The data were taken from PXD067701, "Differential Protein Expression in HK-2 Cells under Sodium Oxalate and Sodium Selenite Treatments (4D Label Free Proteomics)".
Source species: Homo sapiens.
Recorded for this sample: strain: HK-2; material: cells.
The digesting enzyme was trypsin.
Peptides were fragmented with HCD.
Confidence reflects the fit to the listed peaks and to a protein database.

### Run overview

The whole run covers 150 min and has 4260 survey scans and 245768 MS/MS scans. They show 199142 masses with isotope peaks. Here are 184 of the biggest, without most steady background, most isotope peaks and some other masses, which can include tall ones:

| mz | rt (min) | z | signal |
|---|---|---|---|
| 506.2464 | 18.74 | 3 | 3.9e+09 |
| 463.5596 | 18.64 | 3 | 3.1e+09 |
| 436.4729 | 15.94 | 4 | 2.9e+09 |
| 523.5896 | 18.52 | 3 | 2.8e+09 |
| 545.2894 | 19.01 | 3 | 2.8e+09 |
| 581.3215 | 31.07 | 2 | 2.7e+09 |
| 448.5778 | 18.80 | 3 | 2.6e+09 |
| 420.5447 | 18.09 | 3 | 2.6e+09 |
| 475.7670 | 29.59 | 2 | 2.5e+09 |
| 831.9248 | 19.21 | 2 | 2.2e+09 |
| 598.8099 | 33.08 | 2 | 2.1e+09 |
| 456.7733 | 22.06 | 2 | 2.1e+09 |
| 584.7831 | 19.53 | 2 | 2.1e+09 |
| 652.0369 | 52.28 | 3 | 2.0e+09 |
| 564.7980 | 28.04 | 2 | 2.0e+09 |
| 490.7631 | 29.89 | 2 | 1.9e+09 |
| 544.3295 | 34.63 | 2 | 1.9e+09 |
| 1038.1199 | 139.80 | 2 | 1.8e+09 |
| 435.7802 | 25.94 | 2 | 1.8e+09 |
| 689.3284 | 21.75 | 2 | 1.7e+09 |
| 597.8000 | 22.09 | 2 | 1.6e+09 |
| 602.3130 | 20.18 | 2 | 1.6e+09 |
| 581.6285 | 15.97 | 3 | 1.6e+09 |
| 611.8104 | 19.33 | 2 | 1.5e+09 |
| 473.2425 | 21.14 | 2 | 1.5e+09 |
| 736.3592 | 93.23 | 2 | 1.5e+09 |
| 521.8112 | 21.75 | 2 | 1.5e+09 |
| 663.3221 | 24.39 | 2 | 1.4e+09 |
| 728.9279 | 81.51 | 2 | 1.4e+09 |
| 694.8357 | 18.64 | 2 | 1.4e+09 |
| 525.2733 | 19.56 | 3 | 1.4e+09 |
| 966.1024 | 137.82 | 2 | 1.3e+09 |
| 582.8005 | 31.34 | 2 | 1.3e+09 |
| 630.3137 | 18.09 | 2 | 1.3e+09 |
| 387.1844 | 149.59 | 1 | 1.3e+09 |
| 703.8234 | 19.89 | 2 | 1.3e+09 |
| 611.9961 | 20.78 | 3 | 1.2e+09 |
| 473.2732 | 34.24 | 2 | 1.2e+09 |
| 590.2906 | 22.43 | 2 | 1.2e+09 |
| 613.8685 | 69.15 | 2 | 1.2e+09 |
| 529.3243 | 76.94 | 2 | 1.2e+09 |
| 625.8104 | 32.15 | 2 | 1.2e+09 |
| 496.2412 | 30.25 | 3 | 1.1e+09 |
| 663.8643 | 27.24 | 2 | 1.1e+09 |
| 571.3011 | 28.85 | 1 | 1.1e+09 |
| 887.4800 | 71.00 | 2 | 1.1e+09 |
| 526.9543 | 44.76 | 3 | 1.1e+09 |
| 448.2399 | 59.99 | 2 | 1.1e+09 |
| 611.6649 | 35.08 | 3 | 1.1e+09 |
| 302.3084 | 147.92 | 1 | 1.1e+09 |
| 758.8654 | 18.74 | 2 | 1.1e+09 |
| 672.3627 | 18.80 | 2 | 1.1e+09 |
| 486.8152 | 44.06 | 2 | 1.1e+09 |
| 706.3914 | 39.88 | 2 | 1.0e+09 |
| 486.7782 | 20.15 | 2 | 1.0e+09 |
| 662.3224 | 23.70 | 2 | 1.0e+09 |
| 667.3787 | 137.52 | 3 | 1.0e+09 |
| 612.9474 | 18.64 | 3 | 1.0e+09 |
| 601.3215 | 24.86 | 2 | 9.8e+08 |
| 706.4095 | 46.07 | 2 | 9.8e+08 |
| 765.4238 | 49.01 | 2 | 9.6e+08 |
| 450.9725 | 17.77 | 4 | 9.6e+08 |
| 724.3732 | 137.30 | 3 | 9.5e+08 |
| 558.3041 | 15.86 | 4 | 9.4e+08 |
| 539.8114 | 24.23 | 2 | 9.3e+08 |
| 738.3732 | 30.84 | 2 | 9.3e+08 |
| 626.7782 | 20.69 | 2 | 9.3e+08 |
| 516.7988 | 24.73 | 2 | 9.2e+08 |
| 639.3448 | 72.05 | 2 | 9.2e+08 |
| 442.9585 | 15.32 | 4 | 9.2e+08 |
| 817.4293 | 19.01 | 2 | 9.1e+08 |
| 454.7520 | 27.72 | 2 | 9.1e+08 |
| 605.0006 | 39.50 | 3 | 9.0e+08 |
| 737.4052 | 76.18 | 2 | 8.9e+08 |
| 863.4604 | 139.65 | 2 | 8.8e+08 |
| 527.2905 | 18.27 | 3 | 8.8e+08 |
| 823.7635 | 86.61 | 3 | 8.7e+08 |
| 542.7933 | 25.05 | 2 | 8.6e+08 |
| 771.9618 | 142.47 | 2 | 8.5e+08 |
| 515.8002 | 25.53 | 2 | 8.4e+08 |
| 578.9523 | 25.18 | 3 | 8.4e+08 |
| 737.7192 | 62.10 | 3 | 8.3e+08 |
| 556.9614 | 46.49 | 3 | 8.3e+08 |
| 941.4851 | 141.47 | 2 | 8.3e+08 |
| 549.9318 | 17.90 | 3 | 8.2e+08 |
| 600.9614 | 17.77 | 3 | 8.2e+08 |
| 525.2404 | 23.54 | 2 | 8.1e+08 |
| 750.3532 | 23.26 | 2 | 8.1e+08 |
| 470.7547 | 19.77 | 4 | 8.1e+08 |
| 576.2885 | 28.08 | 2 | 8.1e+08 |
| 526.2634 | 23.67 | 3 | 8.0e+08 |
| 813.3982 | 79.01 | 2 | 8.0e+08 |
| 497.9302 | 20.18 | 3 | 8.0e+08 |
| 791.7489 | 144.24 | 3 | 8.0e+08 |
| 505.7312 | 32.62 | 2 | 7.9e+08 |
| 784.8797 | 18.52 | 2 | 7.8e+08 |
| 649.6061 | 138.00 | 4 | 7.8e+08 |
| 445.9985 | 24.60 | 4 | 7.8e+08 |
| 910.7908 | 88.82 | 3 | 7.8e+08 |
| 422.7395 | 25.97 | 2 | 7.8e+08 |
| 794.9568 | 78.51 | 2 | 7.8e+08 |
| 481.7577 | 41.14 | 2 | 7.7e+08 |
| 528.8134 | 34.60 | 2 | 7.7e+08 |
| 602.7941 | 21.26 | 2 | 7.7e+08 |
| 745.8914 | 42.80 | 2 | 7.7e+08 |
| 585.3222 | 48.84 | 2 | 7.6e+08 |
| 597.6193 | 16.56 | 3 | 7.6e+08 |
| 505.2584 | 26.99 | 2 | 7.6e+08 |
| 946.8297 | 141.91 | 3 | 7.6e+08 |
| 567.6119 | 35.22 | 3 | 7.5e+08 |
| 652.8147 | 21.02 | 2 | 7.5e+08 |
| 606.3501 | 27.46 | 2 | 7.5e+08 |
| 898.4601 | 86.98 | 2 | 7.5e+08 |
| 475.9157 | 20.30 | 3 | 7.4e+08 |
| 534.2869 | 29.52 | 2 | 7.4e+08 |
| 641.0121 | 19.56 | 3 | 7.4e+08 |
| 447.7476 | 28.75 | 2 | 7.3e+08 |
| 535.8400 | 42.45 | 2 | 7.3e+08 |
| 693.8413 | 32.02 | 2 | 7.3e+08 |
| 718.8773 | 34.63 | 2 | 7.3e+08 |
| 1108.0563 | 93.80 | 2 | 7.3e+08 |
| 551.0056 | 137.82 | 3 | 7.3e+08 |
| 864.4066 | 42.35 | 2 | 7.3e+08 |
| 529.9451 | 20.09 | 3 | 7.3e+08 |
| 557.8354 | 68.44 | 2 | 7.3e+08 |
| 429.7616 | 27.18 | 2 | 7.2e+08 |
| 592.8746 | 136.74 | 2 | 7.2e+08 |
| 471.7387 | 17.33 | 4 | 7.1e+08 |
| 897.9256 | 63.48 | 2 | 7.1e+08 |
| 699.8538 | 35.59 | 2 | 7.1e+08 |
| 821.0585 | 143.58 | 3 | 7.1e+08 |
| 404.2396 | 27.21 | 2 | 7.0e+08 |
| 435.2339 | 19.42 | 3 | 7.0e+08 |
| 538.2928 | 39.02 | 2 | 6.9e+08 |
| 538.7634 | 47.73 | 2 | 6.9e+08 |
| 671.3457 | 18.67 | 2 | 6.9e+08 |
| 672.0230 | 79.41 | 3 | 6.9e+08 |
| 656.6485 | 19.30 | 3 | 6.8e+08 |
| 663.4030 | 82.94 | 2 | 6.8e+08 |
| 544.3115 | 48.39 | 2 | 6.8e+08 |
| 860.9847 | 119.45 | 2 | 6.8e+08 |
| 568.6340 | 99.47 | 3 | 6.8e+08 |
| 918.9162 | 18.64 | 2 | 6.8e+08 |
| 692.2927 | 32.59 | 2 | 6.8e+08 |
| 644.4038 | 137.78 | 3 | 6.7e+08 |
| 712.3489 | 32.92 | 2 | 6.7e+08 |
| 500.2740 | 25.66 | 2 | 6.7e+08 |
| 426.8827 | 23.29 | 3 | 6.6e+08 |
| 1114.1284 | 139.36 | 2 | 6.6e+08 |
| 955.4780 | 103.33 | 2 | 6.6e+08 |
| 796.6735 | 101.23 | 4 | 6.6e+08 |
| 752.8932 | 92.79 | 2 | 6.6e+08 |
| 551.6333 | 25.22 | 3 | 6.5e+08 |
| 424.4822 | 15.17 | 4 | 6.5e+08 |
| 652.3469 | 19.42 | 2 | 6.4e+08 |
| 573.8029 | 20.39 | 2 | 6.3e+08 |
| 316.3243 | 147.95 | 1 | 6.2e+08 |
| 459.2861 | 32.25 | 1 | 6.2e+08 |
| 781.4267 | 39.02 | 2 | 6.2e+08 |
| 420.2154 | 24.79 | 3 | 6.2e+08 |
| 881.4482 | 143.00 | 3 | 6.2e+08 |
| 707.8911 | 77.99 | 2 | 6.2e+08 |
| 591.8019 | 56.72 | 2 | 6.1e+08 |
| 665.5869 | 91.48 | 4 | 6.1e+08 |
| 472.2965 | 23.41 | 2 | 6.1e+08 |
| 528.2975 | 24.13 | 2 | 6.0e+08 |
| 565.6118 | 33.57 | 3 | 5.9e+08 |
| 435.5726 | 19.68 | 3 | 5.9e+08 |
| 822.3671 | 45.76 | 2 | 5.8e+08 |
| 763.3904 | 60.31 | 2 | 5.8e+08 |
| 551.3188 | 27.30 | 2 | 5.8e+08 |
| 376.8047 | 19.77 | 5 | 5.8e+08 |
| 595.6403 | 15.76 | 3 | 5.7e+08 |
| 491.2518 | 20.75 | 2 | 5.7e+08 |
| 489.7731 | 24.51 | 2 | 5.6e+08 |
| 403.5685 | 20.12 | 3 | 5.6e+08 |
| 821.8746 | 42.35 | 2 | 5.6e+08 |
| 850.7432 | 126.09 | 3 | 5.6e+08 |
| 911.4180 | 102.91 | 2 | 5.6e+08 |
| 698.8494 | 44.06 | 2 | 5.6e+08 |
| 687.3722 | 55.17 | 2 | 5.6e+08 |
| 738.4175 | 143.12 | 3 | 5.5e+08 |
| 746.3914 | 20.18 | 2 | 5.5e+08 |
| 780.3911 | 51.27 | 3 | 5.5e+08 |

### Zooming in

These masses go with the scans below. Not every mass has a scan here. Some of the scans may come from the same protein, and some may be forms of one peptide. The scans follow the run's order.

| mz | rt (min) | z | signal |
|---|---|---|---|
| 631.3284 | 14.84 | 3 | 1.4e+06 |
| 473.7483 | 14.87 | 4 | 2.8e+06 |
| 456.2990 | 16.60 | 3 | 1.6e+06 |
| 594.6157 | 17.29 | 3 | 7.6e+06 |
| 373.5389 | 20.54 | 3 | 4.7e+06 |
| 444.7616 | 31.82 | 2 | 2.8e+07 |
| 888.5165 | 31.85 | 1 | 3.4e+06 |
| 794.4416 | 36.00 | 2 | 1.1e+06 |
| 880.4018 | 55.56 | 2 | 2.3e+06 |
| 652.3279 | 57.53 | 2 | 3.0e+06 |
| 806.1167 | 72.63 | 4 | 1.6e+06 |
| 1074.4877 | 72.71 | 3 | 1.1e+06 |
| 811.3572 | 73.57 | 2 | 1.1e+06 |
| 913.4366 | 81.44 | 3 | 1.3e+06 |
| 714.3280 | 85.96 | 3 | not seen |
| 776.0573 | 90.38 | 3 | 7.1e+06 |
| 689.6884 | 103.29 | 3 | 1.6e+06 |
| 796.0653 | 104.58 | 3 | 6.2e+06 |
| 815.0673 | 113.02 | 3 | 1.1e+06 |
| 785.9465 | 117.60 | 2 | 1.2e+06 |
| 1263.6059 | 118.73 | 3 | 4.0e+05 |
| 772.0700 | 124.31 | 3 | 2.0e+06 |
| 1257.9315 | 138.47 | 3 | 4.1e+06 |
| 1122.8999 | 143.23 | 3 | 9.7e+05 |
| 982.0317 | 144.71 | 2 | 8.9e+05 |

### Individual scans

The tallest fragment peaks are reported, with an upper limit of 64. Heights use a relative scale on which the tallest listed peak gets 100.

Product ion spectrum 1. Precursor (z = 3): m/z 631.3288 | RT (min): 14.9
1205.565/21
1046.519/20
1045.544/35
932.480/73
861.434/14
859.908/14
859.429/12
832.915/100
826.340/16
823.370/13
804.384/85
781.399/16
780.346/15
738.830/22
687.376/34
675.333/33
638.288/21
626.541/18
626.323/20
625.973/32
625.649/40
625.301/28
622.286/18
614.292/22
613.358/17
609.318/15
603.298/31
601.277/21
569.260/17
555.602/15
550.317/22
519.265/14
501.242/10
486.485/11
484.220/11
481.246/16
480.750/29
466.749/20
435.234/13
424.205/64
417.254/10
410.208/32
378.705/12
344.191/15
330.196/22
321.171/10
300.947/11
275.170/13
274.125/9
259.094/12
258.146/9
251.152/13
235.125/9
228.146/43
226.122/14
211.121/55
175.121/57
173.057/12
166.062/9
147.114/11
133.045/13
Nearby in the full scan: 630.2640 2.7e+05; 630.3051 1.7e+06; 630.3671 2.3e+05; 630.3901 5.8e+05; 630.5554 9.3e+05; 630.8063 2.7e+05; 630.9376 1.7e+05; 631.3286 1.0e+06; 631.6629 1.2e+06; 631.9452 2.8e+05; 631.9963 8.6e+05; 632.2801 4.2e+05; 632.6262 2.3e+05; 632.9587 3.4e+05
Peak labels: 133.045 = imm. C(cam), 175.121 = y1, 211.121 = b2-NH3, 226.122 = int(PQ), 228.146 = b2, 258.146 = int(KE), 259.094 = int(EE), 274.125 = int(C[Carbamidomethyl]L), 344.191 = b6++, 417.254 = y3, 424.205 = b7++, 466.749 = y7++, 480.750 = b8++, 550.317 = b5, 603.298 = y9++, 609.318 = b10++, 625.649 = precursor-NH3+++, 675.333 = y5, 687.376 = b6, 804.384 = y6, 832.915 = y13++, 859.429 = b14++, 932.480 = y7, 1045.544 = y8, 1205.565 = y9
Assignment: ARPPQHC[Carbamidomethyl]LKEEELER - 99%

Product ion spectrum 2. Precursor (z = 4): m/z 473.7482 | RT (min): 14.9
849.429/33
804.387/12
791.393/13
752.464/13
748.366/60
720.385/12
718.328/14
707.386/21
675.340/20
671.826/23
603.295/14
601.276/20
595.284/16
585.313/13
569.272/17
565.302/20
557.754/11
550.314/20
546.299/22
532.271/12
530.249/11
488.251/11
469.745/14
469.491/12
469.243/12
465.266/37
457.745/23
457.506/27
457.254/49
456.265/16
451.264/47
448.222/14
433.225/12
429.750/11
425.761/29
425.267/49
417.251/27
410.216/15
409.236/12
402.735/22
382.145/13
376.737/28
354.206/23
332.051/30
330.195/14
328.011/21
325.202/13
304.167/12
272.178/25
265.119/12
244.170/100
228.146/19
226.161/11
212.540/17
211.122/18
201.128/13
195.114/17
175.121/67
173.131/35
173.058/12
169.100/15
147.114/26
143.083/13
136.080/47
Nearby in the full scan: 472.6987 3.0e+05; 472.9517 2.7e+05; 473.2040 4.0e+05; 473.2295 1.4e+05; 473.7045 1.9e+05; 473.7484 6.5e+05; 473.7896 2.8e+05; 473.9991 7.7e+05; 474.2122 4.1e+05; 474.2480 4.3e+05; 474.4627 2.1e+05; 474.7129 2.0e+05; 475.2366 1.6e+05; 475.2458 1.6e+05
The same neutral mass as scan 1, in a different charge state and at about the same time. Shared peaks include scan 1's b2, b5, y1, y3, y5, y6 and y9++.
Peak labels: 175.121 = y1, 211.122 = b2-NH3, 228.146 = b2, 304.167 = y2, 325.202 = b3, 417.251 = y3, 448.222 = y10+++, 457.745 = y7-H2O++, 469.243 = precursor-H2O++++, 469.491 = precursor-NH3++++, 469.745 = precursor-NH3++++ isotope, 546.299 = y4, 550.314 = b5, 603.295 = y9++, 671.826 = y10++, 675.340 = y5, 804.387 = y6
Assignment: ARPPQHC[Carbamidomethyl]LKEEELER - 99%

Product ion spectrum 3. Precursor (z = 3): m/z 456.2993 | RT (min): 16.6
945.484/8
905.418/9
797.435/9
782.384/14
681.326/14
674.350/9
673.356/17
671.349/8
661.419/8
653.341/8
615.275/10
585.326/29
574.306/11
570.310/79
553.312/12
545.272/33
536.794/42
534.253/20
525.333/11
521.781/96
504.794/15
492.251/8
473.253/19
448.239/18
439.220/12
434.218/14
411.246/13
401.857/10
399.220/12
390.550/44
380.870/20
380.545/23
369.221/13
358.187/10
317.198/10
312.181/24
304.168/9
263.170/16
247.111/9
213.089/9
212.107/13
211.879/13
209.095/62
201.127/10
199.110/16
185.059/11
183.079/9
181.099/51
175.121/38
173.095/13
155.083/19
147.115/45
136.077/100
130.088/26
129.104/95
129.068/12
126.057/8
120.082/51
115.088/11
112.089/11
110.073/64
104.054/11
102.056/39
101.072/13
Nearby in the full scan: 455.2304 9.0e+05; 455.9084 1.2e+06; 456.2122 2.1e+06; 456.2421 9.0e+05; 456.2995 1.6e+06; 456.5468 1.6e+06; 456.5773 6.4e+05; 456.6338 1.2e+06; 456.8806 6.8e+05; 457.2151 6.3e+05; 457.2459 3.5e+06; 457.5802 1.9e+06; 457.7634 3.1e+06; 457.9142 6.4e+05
Peak labels: no ion series assigned
Assignment: no confident match

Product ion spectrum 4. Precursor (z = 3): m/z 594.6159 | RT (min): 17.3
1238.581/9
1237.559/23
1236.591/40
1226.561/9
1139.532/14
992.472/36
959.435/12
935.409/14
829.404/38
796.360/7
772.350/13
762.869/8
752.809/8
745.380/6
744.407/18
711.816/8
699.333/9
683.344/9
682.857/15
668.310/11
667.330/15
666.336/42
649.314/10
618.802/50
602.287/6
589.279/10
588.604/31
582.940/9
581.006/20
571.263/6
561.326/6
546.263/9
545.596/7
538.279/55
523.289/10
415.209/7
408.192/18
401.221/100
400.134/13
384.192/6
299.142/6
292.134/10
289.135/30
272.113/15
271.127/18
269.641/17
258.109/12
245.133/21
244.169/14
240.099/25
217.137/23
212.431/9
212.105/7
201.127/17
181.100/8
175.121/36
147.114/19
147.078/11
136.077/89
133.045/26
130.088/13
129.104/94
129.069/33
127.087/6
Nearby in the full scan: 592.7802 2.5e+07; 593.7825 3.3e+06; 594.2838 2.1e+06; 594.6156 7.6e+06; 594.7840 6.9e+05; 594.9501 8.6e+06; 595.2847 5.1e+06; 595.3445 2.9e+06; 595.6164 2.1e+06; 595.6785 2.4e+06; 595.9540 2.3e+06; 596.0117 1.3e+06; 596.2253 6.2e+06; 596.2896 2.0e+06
Peak labels: 133.045 = imm. C(cam), 136.077 = imm. Y, 175.121 = y1, 217.137 = int(PF-CO), 240.099 = b2-H2O, 245.133 = int(PF), 258.109 = b2, 269.641 = y4++, 289.135 = int(C[Carbamidomethyl]K), 292.134 = int(YQ), 384.192 = y3-NH3, 400.134 = b3-H2O, 401.221 = y3, 415.209 = y6++, 538.279 = y4, 571.263 = int(PFYY), 588.604 = precursor-H2O+++, 618.802 = y9++, 649.314 = y5-NH3, 666.336 = y5, 682.857 = y10++, 762.869 = y11++, 772.350 = b6-H2O, 829.404 = y6, 935.409 = b7-H2O, 992.472 = y7, 1139.532 = y8, 1226.561 = b9-H2O, 1236.591 = y9
Assignment: EQC[Carbamidomethyl]KPFYYQHPER - 99%

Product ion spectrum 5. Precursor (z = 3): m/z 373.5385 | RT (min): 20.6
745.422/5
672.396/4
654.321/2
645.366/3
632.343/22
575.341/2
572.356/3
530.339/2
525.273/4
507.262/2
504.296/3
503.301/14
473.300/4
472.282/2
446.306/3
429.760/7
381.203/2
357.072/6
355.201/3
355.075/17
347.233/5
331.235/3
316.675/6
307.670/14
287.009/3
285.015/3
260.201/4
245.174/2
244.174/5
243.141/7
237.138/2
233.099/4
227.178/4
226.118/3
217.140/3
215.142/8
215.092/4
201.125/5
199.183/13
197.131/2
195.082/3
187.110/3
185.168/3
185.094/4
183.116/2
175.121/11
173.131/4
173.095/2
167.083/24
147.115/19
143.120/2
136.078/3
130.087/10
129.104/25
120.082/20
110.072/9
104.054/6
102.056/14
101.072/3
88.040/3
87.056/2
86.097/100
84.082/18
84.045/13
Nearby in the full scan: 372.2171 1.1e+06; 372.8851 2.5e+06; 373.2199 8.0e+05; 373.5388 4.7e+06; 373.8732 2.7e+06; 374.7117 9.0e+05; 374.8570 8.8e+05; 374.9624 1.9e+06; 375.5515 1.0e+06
Peak labels: 84.045 = imm. E-H2O, 84.082 = imm. K-NH3, 86.097 = imm. L/I, 102.056 = a1, 104.054 = imm. M, 175.121 = y1, 199.183 = int(LL-CO), 227.178 = int(LL), 233.099 = a2, 307.670 = y5-H2O++, 316.675 = y5++, 429.760 = y7++, 503.301 = y4, 632.343 = y5, 745.422 = y6
Assignment: EMLLEEAKR - 95%

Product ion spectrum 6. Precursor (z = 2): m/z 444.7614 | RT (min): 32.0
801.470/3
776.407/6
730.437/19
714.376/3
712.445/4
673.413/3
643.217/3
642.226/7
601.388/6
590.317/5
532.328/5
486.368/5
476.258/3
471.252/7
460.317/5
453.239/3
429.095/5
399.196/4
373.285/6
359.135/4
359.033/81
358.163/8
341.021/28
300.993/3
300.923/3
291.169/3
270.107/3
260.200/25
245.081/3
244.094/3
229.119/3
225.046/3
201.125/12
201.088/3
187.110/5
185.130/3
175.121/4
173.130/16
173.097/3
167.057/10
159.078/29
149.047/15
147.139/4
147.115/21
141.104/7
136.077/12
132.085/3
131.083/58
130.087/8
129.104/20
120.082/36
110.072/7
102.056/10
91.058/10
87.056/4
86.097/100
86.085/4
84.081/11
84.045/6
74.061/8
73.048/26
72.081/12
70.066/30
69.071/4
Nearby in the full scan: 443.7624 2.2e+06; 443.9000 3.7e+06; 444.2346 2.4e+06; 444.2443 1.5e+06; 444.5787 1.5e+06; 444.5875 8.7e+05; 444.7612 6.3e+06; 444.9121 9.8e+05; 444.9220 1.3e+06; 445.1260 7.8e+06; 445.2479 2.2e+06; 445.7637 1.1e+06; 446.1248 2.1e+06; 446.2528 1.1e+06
Peak labels: 84.045 = imm. E-H2O, 84.081 = imm. K-NH3, 86.097 = imm. L/I, 102.056 = imm. E, 129.104 = y1-H2O, 130.087 = y1-NH3, 131.083 = a2, 132.085 = a2 isotope, 147.115 = y1, 159.078 = b2, 260.200 = y2, 270.107 = b3-H2O, 358.163 = int(EDI), 373.285 = y3, 486.368 = y4, 601.388 = y5, 730.437 = y6, 801.470 = y7
Assignment: SAEDILLK - 99%

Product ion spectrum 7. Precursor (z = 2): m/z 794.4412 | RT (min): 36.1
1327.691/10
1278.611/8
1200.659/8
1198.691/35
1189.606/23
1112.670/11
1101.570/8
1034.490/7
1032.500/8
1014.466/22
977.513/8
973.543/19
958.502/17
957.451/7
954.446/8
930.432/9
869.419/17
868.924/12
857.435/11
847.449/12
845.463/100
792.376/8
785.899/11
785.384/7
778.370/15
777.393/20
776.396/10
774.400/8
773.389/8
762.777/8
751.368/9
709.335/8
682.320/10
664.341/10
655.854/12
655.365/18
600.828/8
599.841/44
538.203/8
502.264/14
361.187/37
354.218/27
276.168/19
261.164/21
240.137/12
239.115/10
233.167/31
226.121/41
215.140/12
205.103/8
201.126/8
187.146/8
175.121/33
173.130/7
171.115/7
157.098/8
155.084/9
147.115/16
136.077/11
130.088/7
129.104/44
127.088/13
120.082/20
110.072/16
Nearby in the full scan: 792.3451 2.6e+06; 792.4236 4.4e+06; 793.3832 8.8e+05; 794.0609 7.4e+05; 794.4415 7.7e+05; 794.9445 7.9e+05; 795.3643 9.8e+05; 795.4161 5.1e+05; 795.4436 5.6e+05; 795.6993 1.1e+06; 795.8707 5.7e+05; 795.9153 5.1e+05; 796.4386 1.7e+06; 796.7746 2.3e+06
Peak labels: 120.082 = imm. F, 175.121 = y1, 233.167 = a2, 261.164 = b2, 276.168 = y2, 354.218 = int(PQK), 502.264 = y4, 599.841 = y10++, 664.341 = y11++, 845.463 = y7, 973.543 = y8, 1327.691 = y11
Assignment: FIEPQKPVFPETR - 99%

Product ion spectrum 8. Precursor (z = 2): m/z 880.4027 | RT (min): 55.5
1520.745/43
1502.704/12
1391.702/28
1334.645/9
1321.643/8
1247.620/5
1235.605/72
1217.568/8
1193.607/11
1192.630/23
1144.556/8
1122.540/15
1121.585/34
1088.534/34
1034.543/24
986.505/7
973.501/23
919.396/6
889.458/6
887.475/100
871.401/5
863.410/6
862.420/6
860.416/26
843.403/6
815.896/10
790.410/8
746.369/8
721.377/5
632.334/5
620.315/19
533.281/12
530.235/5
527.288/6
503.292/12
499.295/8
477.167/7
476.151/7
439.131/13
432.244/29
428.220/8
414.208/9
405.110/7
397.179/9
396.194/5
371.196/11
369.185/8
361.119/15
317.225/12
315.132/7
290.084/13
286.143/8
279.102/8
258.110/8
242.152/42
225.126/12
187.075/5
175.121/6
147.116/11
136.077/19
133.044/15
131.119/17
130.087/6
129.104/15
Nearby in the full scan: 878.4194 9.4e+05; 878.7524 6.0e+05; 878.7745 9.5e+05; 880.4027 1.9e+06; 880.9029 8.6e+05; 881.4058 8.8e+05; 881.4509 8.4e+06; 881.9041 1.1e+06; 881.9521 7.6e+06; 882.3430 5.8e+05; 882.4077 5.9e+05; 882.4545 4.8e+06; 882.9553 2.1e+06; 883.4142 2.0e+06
Peak labels: 129.104 = y1-H2O, 130.087 = y1-NH3, 133.044 = imm. C(cam), 136.077 = imm. Y, 147.116 = y1, 279.102 = b2, 361.119 = int(C[Carbamidomethyl]EA), 405.110 = int(DC[Carbamidomethyl]E), 439.131 = b3, 476.151 = int(DC[Carbamidomethyl]EA), 533.281 = y5, 620.315 = y6, 790.410 = y8, 871.401 = precursor-H2O++, 887.475 = y9, 1034.543 = y10, 1121.585 = y11, 1192.630 = y12, 1321.643 = y13
Assignment: YDC[Carbamidomethyl]EASFPGISTGPMK - 99%

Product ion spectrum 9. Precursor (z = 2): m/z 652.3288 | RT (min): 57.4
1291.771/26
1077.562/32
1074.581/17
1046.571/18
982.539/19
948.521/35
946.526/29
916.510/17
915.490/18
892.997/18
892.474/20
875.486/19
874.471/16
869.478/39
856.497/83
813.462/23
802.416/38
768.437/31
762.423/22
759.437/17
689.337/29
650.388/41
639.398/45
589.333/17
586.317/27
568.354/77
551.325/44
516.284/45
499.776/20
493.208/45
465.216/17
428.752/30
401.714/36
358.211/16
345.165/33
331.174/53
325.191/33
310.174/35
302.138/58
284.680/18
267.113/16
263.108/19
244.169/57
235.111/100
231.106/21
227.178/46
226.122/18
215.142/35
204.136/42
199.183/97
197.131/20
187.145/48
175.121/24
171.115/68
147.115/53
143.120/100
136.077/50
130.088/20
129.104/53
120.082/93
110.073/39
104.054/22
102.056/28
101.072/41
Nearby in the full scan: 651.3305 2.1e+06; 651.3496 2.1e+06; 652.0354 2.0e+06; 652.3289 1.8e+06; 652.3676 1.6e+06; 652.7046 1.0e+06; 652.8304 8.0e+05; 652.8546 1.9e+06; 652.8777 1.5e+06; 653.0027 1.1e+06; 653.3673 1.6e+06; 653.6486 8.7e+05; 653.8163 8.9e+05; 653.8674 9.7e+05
Peak labels: 120.082 = imm. F, 129.104 = y1-H2O, 130.088 = y1-NH3, 136.077 = imm. Y, 147.115 = y1, 235.111 = a2, 263.108 = b2, 310.174 = y2, 551.325 = y5, 650.388 = y6, 813.462 = y7
Assignment: DFNNYVAAVYK - 90%

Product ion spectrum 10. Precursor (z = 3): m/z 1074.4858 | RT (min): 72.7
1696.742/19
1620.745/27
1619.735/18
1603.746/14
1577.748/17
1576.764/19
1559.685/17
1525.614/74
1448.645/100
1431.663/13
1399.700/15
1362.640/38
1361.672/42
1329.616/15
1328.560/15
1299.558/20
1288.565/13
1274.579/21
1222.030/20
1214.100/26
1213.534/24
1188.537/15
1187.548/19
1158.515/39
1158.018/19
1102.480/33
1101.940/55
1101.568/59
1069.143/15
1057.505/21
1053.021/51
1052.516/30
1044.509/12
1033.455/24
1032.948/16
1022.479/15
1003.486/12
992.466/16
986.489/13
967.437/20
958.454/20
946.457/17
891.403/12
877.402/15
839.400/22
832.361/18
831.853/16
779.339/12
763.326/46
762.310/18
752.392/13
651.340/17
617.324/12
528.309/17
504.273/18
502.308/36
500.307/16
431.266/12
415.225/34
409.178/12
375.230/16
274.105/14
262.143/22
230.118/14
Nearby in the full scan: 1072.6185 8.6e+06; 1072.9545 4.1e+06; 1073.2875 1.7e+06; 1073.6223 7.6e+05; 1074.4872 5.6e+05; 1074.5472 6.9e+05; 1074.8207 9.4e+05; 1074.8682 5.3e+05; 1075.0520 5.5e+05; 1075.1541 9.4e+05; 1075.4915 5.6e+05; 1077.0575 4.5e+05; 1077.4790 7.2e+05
Peak labels: 274.105 = b3, 431.266 = y5, 502.308 = y6, 617.324 = y7, 763.326 = y14++, 831.853 = y15++, 832.361 = y15++ isotope, 877.402 = y9, 967.437 = y18++, 1032.948 = y19++, 1033.455 = y19++ isotope, 1158.018 = y21++, 1158.515 = y21++ isotope, 1213.534 = y22-NH3++, 1222.030 = y22++, 1288.565 = b11, 1299.558 = y12, 1328.560 = b12-NH3, 1525.614 = y14, 1559.685 = b14, 1696.742 = b15
Assignment: GTDYENVQIHMGTIHPEFC[Carbamidomethyl]DEMDAGGLGK - 90%

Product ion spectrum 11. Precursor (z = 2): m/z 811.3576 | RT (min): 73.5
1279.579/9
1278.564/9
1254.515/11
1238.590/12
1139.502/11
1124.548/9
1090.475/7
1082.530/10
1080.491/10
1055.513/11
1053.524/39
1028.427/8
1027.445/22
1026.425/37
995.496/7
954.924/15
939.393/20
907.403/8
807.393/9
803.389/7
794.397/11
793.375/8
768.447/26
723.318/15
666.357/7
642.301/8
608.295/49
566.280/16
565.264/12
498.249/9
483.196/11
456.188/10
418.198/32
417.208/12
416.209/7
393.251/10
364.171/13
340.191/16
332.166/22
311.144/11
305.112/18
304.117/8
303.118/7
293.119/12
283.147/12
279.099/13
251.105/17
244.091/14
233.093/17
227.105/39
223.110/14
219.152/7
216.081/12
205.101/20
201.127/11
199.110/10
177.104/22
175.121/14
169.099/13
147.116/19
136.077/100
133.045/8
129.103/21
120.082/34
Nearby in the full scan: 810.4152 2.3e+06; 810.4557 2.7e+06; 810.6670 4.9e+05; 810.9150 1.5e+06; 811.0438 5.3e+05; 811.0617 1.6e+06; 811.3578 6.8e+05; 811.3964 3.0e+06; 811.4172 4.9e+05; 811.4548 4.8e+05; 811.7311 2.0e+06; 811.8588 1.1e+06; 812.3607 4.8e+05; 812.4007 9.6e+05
Peak labels: 120.082 = imm. F, 129.103 = y1-H2O, 133.045 = imm. C(cam), 136.077 = imm. Y, 147.116 = y1, 177.104 = a2, 205.101 = b2, 304.117 = int(SSE), 364.171 = y3, 483.196 = b4, 608.295 = y5, 723.318 = y6, 939.393 = y8, 1026.425 = y9, 1139.502 = y10, 1254.515 = y11
Assignment: GFYDLSSEDPFGC[Carbamidomethyl]K - 99%

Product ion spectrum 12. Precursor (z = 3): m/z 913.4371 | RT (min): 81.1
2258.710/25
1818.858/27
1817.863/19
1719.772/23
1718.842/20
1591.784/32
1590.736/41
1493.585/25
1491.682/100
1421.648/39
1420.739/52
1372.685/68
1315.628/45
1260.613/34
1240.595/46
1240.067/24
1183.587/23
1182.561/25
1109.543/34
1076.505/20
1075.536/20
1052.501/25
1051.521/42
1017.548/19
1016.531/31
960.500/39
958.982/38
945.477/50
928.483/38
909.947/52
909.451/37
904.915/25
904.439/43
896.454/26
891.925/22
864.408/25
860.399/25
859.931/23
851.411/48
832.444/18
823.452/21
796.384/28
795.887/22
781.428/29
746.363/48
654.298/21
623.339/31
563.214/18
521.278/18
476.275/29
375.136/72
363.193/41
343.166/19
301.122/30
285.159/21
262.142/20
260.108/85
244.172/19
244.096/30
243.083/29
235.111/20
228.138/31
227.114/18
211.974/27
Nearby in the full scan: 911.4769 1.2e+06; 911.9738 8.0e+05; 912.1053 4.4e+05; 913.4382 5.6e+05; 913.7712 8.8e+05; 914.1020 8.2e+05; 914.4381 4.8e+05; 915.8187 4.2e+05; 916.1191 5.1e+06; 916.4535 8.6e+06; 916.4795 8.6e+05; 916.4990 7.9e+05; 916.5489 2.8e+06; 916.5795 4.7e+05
Peak labels: 243.083 = b2-NH3, 260.108 = b2, 262.142 = y2, 363.193 = y3, 375.136 = b3, 476.275 = y4, 623.339 = y5, 795.887 = y14++, 796.384 = y14++ isotope, 823.452 = y7, 851.411 = y15-NH3++, 909.451 = y16++, 909.947 = y16++ isotope, 958.982 = y17++, 960.500 = y8, 1051.521 = y19++, 1075.536 = y9, 1182.561 = y21++, 1240.067 = y22++, 1260.613 = y11, 1491.682 = y13, 1590.736 = y14, 1718.842 = y15, 1817.863 = y16, 1818.858 = y16 isotope
Assignment: MQDFDGQVVQVAC[Carbamidomethyl]GQDHSLFLTDK - 99%

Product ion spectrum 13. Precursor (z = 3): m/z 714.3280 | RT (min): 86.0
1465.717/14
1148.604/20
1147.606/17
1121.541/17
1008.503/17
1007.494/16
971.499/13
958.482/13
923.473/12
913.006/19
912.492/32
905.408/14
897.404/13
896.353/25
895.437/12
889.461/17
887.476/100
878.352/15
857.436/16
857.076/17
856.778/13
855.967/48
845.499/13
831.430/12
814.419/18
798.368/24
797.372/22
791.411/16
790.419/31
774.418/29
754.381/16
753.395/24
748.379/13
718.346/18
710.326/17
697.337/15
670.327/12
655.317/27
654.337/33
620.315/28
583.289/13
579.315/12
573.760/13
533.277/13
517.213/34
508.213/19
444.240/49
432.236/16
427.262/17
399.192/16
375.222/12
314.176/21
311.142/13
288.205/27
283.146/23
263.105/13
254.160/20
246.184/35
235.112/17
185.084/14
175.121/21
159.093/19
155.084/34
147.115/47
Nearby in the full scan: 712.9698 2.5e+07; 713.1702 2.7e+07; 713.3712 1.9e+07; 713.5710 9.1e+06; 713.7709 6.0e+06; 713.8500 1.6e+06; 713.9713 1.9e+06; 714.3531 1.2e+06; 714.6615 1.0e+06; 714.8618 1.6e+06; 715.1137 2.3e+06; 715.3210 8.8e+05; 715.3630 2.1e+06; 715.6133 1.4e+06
Compared with scan 8, this peptide measures about 381.17 Da heavier. Shared peaks include scan 8's y1, y5, y6, y8 and y9.
Peak labels: 147.115 = y1, 283.146 = a2, 311.142 = b2, 432.236 = y4, 444.240 = y9++, 533.277 = y5, 620.315 = y6, 790.419 = y8, 887.476 = y9
Assignment: YFAYDC[Carbamidomethyl]EASFPGISTGPMK - 90%

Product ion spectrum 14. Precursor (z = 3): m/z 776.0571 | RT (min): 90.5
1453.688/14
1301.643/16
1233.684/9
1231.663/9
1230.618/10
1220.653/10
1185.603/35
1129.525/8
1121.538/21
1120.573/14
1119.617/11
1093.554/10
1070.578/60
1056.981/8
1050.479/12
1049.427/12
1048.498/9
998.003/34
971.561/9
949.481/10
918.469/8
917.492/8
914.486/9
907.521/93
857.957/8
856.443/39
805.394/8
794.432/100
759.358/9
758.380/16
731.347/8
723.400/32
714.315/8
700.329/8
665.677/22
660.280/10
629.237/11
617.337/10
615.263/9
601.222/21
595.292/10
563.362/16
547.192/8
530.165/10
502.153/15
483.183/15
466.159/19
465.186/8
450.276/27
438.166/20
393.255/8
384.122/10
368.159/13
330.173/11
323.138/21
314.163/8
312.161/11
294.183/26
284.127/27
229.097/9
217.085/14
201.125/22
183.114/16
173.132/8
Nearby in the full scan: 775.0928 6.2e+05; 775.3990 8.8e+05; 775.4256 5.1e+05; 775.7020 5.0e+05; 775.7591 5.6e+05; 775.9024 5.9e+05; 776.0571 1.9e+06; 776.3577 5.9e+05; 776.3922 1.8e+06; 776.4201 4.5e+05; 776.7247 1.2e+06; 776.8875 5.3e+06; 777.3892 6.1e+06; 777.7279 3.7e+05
Peak labels: 173.132 = a2, 183.114 = b2-H2O, 201.125 = b2, 284.127 = int(PGE), 312.161 = int(PVD), 314.163 = b3-H2O, 758.380 = y14++, 856.443 = y16++, 914.486 = y8, 949.481 = y18++, 998.003 = y19++, 1070.578 = y10, 1230.618 = y11, 1301.643 = y12
Assignment: VTMPGEPVDVAC[Carbamidomethyl]GVDHMVTLAK - 90%

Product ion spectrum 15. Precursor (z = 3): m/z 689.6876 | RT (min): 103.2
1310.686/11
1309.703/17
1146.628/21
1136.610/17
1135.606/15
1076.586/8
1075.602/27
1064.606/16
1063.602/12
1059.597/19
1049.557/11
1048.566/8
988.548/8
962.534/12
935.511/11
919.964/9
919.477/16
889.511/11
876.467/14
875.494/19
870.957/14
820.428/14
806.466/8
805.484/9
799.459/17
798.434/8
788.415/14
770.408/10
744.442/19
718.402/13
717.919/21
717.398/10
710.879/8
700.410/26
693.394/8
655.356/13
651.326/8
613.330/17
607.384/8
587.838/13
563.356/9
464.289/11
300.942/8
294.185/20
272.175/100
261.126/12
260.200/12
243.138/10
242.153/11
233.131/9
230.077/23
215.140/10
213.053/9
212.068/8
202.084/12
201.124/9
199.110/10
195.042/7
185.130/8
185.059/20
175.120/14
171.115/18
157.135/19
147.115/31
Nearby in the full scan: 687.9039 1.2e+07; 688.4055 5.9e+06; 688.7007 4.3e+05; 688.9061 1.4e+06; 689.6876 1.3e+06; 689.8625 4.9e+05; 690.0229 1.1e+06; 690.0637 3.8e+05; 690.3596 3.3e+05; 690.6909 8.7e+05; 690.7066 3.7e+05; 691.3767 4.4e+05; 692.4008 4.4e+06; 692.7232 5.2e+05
Peak labels: 147.115 = y1, 202.084 = a2, 212.068 = b2-H2O, 213.053 = b2-NH3, 230.077 = b2, 260.200 = y2, 607.384 = y5, 655.356 = y11++, 710.879 = y12-NH3++, 744.442 = y6, 820.428 = y14++, 870.957 = y15++, 875.494 = y7, 919.477 = y16++, 988.548 = y8, 1075.602 = y9, 1146.628 = y10, 1309.703 = y11
Assignment: DNPTTTQYASLMHSFILK - 99%

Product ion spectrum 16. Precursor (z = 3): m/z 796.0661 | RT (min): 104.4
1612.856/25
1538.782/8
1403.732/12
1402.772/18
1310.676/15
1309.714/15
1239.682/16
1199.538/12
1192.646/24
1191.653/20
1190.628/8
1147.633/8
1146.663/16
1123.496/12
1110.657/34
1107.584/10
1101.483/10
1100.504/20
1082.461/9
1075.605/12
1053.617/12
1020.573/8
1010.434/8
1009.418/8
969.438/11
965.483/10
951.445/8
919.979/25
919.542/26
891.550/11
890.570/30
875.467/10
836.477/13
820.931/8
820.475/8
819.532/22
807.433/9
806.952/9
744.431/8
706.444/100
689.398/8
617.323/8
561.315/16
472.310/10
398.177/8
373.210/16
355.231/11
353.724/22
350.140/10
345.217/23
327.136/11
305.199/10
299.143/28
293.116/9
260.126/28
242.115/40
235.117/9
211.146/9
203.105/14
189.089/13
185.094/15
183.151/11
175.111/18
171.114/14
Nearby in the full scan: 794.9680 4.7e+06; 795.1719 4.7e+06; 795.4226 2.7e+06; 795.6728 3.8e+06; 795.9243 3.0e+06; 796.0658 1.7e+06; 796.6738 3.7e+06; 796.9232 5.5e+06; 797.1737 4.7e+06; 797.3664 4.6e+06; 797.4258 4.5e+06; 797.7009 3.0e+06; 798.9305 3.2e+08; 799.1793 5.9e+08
Relative to scan 15, the neutral mass is about 319.14 Da heavier. Shared peaks include that scan's y6, y9 and y11.
Peak labels: 189.089 = b2, 744.431 = y6, 875.467 = y7, 1075.605 = y9, 1309.714 = y11, 1538.782 = y13
Assignment: STMDNPTTTQYASLMHSFILK - 90%

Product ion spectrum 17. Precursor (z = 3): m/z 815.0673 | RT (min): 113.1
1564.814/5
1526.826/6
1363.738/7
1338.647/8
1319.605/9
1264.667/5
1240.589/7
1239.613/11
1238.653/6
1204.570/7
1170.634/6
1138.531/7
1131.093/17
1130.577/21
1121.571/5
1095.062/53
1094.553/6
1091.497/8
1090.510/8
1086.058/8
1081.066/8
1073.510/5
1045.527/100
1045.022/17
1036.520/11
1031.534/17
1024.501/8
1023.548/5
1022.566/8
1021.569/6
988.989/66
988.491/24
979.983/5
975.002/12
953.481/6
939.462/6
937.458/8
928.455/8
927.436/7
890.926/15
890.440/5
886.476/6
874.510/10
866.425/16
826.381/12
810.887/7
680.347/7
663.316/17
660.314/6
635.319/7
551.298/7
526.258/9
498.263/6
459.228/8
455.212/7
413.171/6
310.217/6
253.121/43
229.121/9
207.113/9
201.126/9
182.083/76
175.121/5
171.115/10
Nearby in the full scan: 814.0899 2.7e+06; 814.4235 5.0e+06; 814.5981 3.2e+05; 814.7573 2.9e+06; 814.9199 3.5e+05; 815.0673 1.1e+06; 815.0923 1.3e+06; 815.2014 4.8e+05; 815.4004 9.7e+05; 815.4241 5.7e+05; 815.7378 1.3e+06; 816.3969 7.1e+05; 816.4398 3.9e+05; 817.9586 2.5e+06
Peak labels: 175.121 = y1, 201.126 = a2, 229.121 = b2, 459.228 = b4-H2O, 551.298 = y4, 663.316 = y5-NH3, 680.347 = y5, 866.425 = y6, 937.458 = y7, 1024.501 = y8, 1138.531 = y9, 1204.570 = b13, 1338.647 = y11
Assignment: DIFTVGGSGDGVVTNSAWETFQR - 90%

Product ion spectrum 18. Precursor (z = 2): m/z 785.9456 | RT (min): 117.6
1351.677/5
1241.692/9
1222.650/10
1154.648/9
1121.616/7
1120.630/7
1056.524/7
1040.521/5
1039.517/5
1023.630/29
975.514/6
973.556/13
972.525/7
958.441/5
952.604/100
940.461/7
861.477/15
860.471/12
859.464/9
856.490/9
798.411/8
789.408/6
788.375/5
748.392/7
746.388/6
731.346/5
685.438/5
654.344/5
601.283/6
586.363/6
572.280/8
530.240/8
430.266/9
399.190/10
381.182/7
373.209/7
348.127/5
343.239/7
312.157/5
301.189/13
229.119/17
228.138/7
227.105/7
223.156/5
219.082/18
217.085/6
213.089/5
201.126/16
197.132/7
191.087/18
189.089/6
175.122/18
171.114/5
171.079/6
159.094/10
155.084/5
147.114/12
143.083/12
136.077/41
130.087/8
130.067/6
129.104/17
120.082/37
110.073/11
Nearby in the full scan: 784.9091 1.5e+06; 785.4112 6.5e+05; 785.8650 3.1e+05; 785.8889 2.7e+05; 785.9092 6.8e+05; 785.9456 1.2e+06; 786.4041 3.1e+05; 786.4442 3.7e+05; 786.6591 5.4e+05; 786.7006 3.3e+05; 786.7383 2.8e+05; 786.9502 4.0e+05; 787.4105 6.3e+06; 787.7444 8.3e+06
Peak labels: 175.122 = y1, 201.126 = a2, 229.119 = b2, 312.157 = b3-H2O, 399.190 = b4-H2O, 586.363 = y5, 685.438 = y6, 952.604 = y9, 1023.630 = y10, 1241.692 = y12
Assignment: DLTSMAPGLVIQAVR - 99%

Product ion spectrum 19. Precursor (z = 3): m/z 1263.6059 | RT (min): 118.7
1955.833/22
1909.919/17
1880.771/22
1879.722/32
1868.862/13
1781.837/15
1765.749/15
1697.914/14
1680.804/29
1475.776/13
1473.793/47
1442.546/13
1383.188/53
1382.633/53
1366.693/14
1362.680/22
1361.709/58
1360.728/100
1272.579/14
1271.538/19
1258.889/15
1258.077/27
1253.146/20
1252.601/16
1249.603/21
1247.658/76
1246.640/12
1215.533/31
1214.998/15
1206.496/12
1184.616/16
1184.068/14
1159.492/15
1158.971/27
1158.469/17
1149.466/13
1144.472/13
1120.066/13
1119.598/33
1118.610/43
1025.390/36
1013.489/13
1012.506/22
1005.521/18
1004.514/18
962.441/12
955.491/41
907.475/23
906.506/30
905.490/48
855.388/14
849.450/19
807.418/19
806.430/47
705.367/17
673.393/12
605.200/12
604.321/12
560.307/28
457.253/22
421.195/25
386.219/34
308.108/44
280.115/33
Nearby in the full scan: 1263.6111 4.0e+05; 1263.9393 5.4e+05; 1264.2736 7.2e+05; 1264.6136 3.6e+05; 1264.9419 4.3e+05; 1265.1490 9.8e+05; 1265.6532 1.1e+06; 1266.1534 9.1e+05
Peak labels: 280.115 = a2, 308.108 = b2, 386.219 = y3, 421.195 = b3, 457.253 = y4, 604.321 = y5, 705.367 = y6, 806.430 = y7, 849.450 = y15++, 905.490 = y8, 955.491 = y17++, 1012.506 = y18++, 1025.390 = b8, 1118.610 = y10, 1119.598 = y20++, 1149.466 = b19-H2O++, 1158.469 = b19++, 1158.971 = b19++ isotope, 1206.496 = b20-NH3++, 1214.998 = b20++, 1247.658 = y11, 1271.538 = b21++, 1360.728 = y12, 1473.793 = y13, 1697.914 = y15, 1765.749 = b14
Assignment: C[Carbamidomethyl]FIC[Carbamidomethyl]NSQDPYHETLNPDSHLIENVVTTFAPNR - 99%

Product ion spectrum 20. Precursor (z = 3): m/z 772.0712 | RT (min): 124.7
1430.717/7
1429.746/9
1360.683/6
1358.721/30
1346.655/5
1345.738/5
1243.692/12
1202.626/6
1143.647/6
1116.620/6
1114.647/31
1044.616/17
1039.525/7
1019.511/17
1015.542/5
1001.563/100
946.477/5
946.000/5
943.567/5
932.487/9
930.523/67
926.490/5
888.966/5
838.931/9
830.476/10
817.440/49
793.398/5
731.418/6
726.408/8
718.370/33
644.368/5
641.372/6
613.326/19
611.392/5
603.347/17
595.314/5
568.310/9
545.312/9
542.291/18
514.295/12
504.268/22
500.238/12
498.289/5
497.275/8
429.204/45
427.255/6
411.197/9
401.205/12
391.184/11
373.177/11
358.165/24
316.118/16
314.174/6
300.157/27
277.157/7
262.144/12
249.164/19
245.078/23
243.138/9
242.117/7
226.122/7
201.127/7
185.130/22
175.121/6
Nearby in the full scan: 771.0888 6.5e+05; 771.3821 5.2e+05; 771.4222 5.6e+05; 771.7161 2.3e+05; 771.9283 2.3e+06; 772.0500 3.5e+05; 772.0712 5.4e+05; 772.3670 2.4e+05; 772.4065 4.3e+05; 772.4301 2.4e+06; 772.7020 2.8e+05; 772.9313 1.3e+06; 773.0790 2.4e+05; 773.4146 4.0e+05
Peak labels: 175.121 = y1, 249.164 = a2, 277.157 = b2, 314.174 = y6-NH3++, 545.312 = y5, 644.368 = y6, 838.931 = y15++, 946.000 = y17++, 1015.542 = y9, 1019.511 = y18++, 1143.647 = y10
Assignment: YLFDVSMLSDKEELVGAELR - 90%

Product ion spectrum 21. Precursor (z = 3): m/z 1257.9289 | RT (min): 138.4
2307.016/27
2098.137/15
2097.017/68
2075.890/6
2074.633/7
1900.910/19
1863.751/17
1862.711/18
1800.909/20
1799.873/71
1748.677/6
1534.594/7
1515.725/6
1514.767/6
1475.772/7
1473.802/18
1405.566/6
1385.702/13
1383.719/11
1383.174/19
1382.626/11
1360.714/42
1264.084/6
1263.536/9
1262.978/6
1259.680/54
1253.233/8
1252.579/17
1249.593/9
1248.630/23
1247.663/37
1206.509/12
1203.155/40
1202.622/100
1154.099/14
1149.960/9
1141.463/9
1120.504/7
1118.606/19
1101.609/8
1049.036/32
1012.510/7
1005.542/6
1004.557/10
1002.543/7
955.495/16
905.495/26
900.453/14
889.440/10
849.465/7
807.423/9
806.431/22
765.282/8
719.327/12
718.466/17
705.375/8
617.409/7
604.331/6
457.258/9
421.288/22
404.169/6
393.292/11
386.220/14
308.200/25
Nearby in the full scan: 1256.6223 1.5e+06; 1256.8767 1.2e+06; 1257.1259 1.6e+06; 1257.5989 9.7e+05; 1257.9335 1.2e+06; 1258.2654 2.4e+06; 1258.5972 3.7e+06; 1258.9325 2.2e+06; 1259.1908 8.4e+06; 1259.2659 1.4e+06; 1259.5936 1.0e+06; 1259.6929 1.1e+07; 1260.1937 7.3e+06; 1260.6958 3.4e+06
Against scan 19, this peptide measures about 17.03 Da lighter. Recurring here: scan 19's y8, y10, y11, y12, y13, y15++, y17++ and y18++. Moved by the same mass, divided by the ion's charge: scan 19's b3 to 404.169, b19++ to 1149.960, b20++ to 1206.509.
Peak labels: 386.220 = y3, 404.169 = b3, 457.258 = y4, 604.331 = y5, 705.375 = y6, 765.282 = b6, 806.431 = y7, 849.465 = y15++, 905.495 = y8, 955.495 = y17++, 1004.557 = y9, 1012.510 = y18++, 1118.606 = y10, 1141.463 = b19-NH3++, 1149.960 = b19++, 1206.509 = b20++, 1247.663 = y11, 1360.714 = y12, 1405.566 = b11, 1473.802 = y13, 1534.594 = b12, 1748.677 = b14, 1862.711 = b15
Assignment: C[Pyro-carbamidomethyl]FIC[Carbamidomethyl]NSQDPYHETLNPDSHLIENVVTTFAPNR - 70%

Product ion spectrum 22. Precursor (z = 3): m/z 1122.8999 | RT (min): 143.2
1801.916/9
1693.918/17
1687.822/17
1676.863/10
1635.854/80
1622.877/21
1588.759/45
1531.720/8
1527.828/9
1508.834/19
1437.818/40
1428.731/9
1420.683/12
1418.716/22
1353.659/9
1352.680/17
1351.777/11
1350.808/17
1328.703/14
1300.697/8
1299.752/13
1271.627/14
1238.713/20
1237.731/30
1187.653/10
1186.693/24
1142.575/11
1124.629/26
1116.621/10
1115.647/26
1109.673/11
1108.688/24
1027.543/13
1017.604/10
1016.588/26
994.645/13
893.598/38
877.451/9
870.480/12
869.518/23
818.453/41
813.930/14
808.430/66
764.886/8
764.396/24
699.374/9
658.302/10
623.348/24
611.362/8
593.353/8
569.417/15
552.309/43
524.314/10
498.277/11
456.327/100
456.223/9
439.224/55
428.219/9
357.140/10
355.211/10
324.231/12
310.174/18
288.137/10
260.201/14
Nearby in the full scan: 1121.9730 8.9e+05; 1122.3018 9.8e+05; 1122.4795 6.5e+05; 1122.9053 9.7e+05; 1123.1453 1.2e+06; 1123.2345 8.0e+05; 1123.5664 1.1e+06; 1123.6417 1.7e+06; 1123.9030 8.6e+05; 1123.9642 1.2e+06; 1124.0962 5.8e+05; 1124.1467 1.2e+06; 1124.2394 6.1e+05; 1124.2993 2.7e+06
Peak labels: 355.211 = y3, 357.140 = b4-NH3, 658.302 = b7-NH3, 699.374 = y6, 1027.543 = y9, 1142.575 = y10, 1271.627 = y11, 1588.759 = y14, 1687.822 = y15
Assignment: QSSAVMALQEASEAYLVGLFEDTNLC[Carbamidomethyl]AIHAK - 60%

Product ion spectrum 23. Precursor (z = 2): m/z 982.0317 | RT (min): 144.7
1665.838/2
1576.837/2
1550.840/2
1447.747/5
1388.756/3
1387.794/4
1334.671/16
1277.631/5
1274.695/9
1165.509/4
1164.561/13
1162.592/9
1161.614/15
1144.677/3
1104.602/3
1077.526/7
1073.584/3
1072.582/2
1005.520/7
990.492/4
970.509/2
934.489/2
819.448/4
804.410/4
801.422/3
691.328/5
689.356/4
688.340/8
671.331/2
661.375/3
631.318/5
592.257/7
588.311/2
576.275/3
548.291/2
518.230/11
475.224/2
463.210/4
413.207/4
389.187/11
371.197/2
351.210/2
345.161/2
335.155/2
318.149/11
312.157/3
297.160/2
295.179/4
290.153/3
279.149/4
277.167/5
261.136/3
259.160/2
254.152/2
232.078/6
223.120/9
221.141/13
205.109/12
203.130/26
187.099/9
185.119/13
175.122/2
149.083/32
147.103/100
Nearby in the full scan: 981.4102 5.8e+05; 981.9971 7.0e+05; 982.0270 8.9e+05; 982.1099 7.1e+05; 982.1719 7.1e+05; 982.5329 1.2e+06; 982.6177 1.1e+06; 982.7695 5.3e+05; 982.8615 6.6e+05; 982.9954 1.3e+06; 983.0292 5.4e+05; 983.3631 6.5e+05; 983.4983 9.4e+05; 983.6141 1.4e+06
Peak labels: 175.122 = y1, 413.207 = b4, 548.291 = y4, 576.275 = b5, 688.340 = y6-H2O, 689.356 = b6, 801.422 = y7-H2O, 819.448 = y7, 934.489 = y8, 1005.520 = y9, 1104.602 = y10, 1161.614 = y11, 1274.695 = y12, 1387.794 = y13, 1550.840 = y14, 1665.838 = y15
Assignment: TPVDYLLGVADLTGELMR - 90%

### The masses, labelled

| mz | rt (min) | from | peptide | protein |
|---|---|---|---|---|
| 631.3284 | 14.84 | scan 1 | ARPPQHC[Carbamidomethyl]LKEEELER | PLPP2 |
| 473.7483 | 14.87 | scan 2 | ARPPQHC[Carbamidomethyl]LKEEELER | PLPP2 |
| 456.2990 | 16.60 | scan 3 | no label | - |
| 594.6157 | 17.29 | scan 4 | EQC[Carbamidomethyl]KPFYYQHPER | LAMB1 |
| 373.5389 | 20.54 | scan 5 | EMLLEEAKR | LAMB1 |
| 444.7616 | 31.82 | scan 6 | SAEDILLK | LAMB1 |
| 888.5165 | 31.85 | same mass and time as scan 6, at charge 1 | SAEDILLK | LAMB1 |
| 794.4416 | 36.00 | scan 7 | FIEPQKPVFPETR | CHAMP1 |
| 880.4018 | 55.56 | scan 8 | YDC[Carbamidomethyl]EASFPGISTGPMK | LAMB1 |
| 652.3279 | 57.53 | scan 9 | DFNNYVAAVYK | PLPP2 |
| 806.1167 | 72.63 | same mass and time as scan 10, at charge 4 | GTDYENVQIHMGTIHPEFC[Carbamidomethyl]DEMDAGGLGK | CHAMP1 |
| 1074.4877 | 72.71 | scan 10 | GTDYENVQIHMGTIHPEFC[Carbamidomethyl]DEMDAGGLGK | CHAMP1 |
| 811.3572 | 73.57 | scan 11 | GFYDLSSEDPFGC[Carbamidomethyl]K | LAMB1 |
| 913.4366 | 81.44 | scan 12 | MQDFDGQVVQVAC[Carbamidomethyl]GQDHSLFLTDK | RCC1L |
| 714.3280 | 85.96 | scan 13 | YFAYDC[Carbamidomethyl]EASFPGISTGPMK | LAMB1 |
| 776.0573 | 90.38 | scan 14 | VTMPGEPVDVAC[Carbamidomethyl]GVDHMVTLAK | RCC1L |
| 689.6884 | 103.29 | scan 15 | DNPTTTQYASLMHSFILK | DYNLRB1 |
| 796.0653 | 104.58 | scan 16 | STMDNPTTTQYASLMHSFILK | DYNLRB1 |
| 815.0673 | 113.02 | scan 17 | DIFTVGGSGDGVVTNSAWETFQR | LAMB1 |
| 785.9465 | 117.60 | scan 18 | DLTSMAPGLVIQAVR | ERLIN2 |
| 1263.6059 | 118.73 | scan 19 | C[Carbamidomethyl]FIC[Carbamidomethyl]NSQDPYHETLNPDSHLIENVVTTFAPNR | LAMB1 |
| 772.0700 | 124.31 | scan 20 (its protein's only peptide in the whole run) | YLFDVSMLSDKEELVGAELR | GDF6 (rests on one peptide) |
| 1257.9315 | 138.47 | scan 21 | C[Pyro-carbamidomethyl]FIC[Carbamidomethyl]NSQDPYHETLNPDSHLIENVVTTFAPNR (uncertain) | LAMB1, if the peptide is right |
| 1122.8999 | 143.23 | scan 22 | QSSAVMALQEASEAYLVGLFEDTNLC[Carbamidomethyl]AIHAK (uncertain) | H3C15, if the peptide is right |
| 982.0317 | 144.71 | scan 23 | TPVDYLLGVADLTGELMR | TSNAX |

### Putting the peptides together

- Scans 1, 2 and 9: 2 peptides of Phospholipid phosphatase 2 (PLPP2, O43688). These scans cover residues 87-97 and 249-263 of its 288 residues.
- Scans 4, 5, 6, 8, 11, 13, 17 and 19: 8 peptides of Laminin subunit beta-1 (LAMB1, P07942). These scans cover residues 76-107, 165-183, 375-387, 443-456, 714-736, 1478-1485 and 1572-1580 of its 1786 residues. Scan 21 may belong here too.
- Scans 7 and 10: 2 peptides of Chromosome alignment-maintaining phosphoprotein 1 (CHAMP1, Q96JM3). These scans cover residues 23-51 and 485-497 of its 812 residues.
- Scans 12 and 14: 2 peptides of RCC1-like G exchanging factor-like protein (RCC1L, Q96I51). These scans cover residues 225-248 and 440-461 of its 464 residues.
- Scans 15 and 16: 2 peptides of Dynein light chain roadblock-type 1 (DYNLRB1, Q9NP97). These scans cover residues 32-52 of its 96 residues.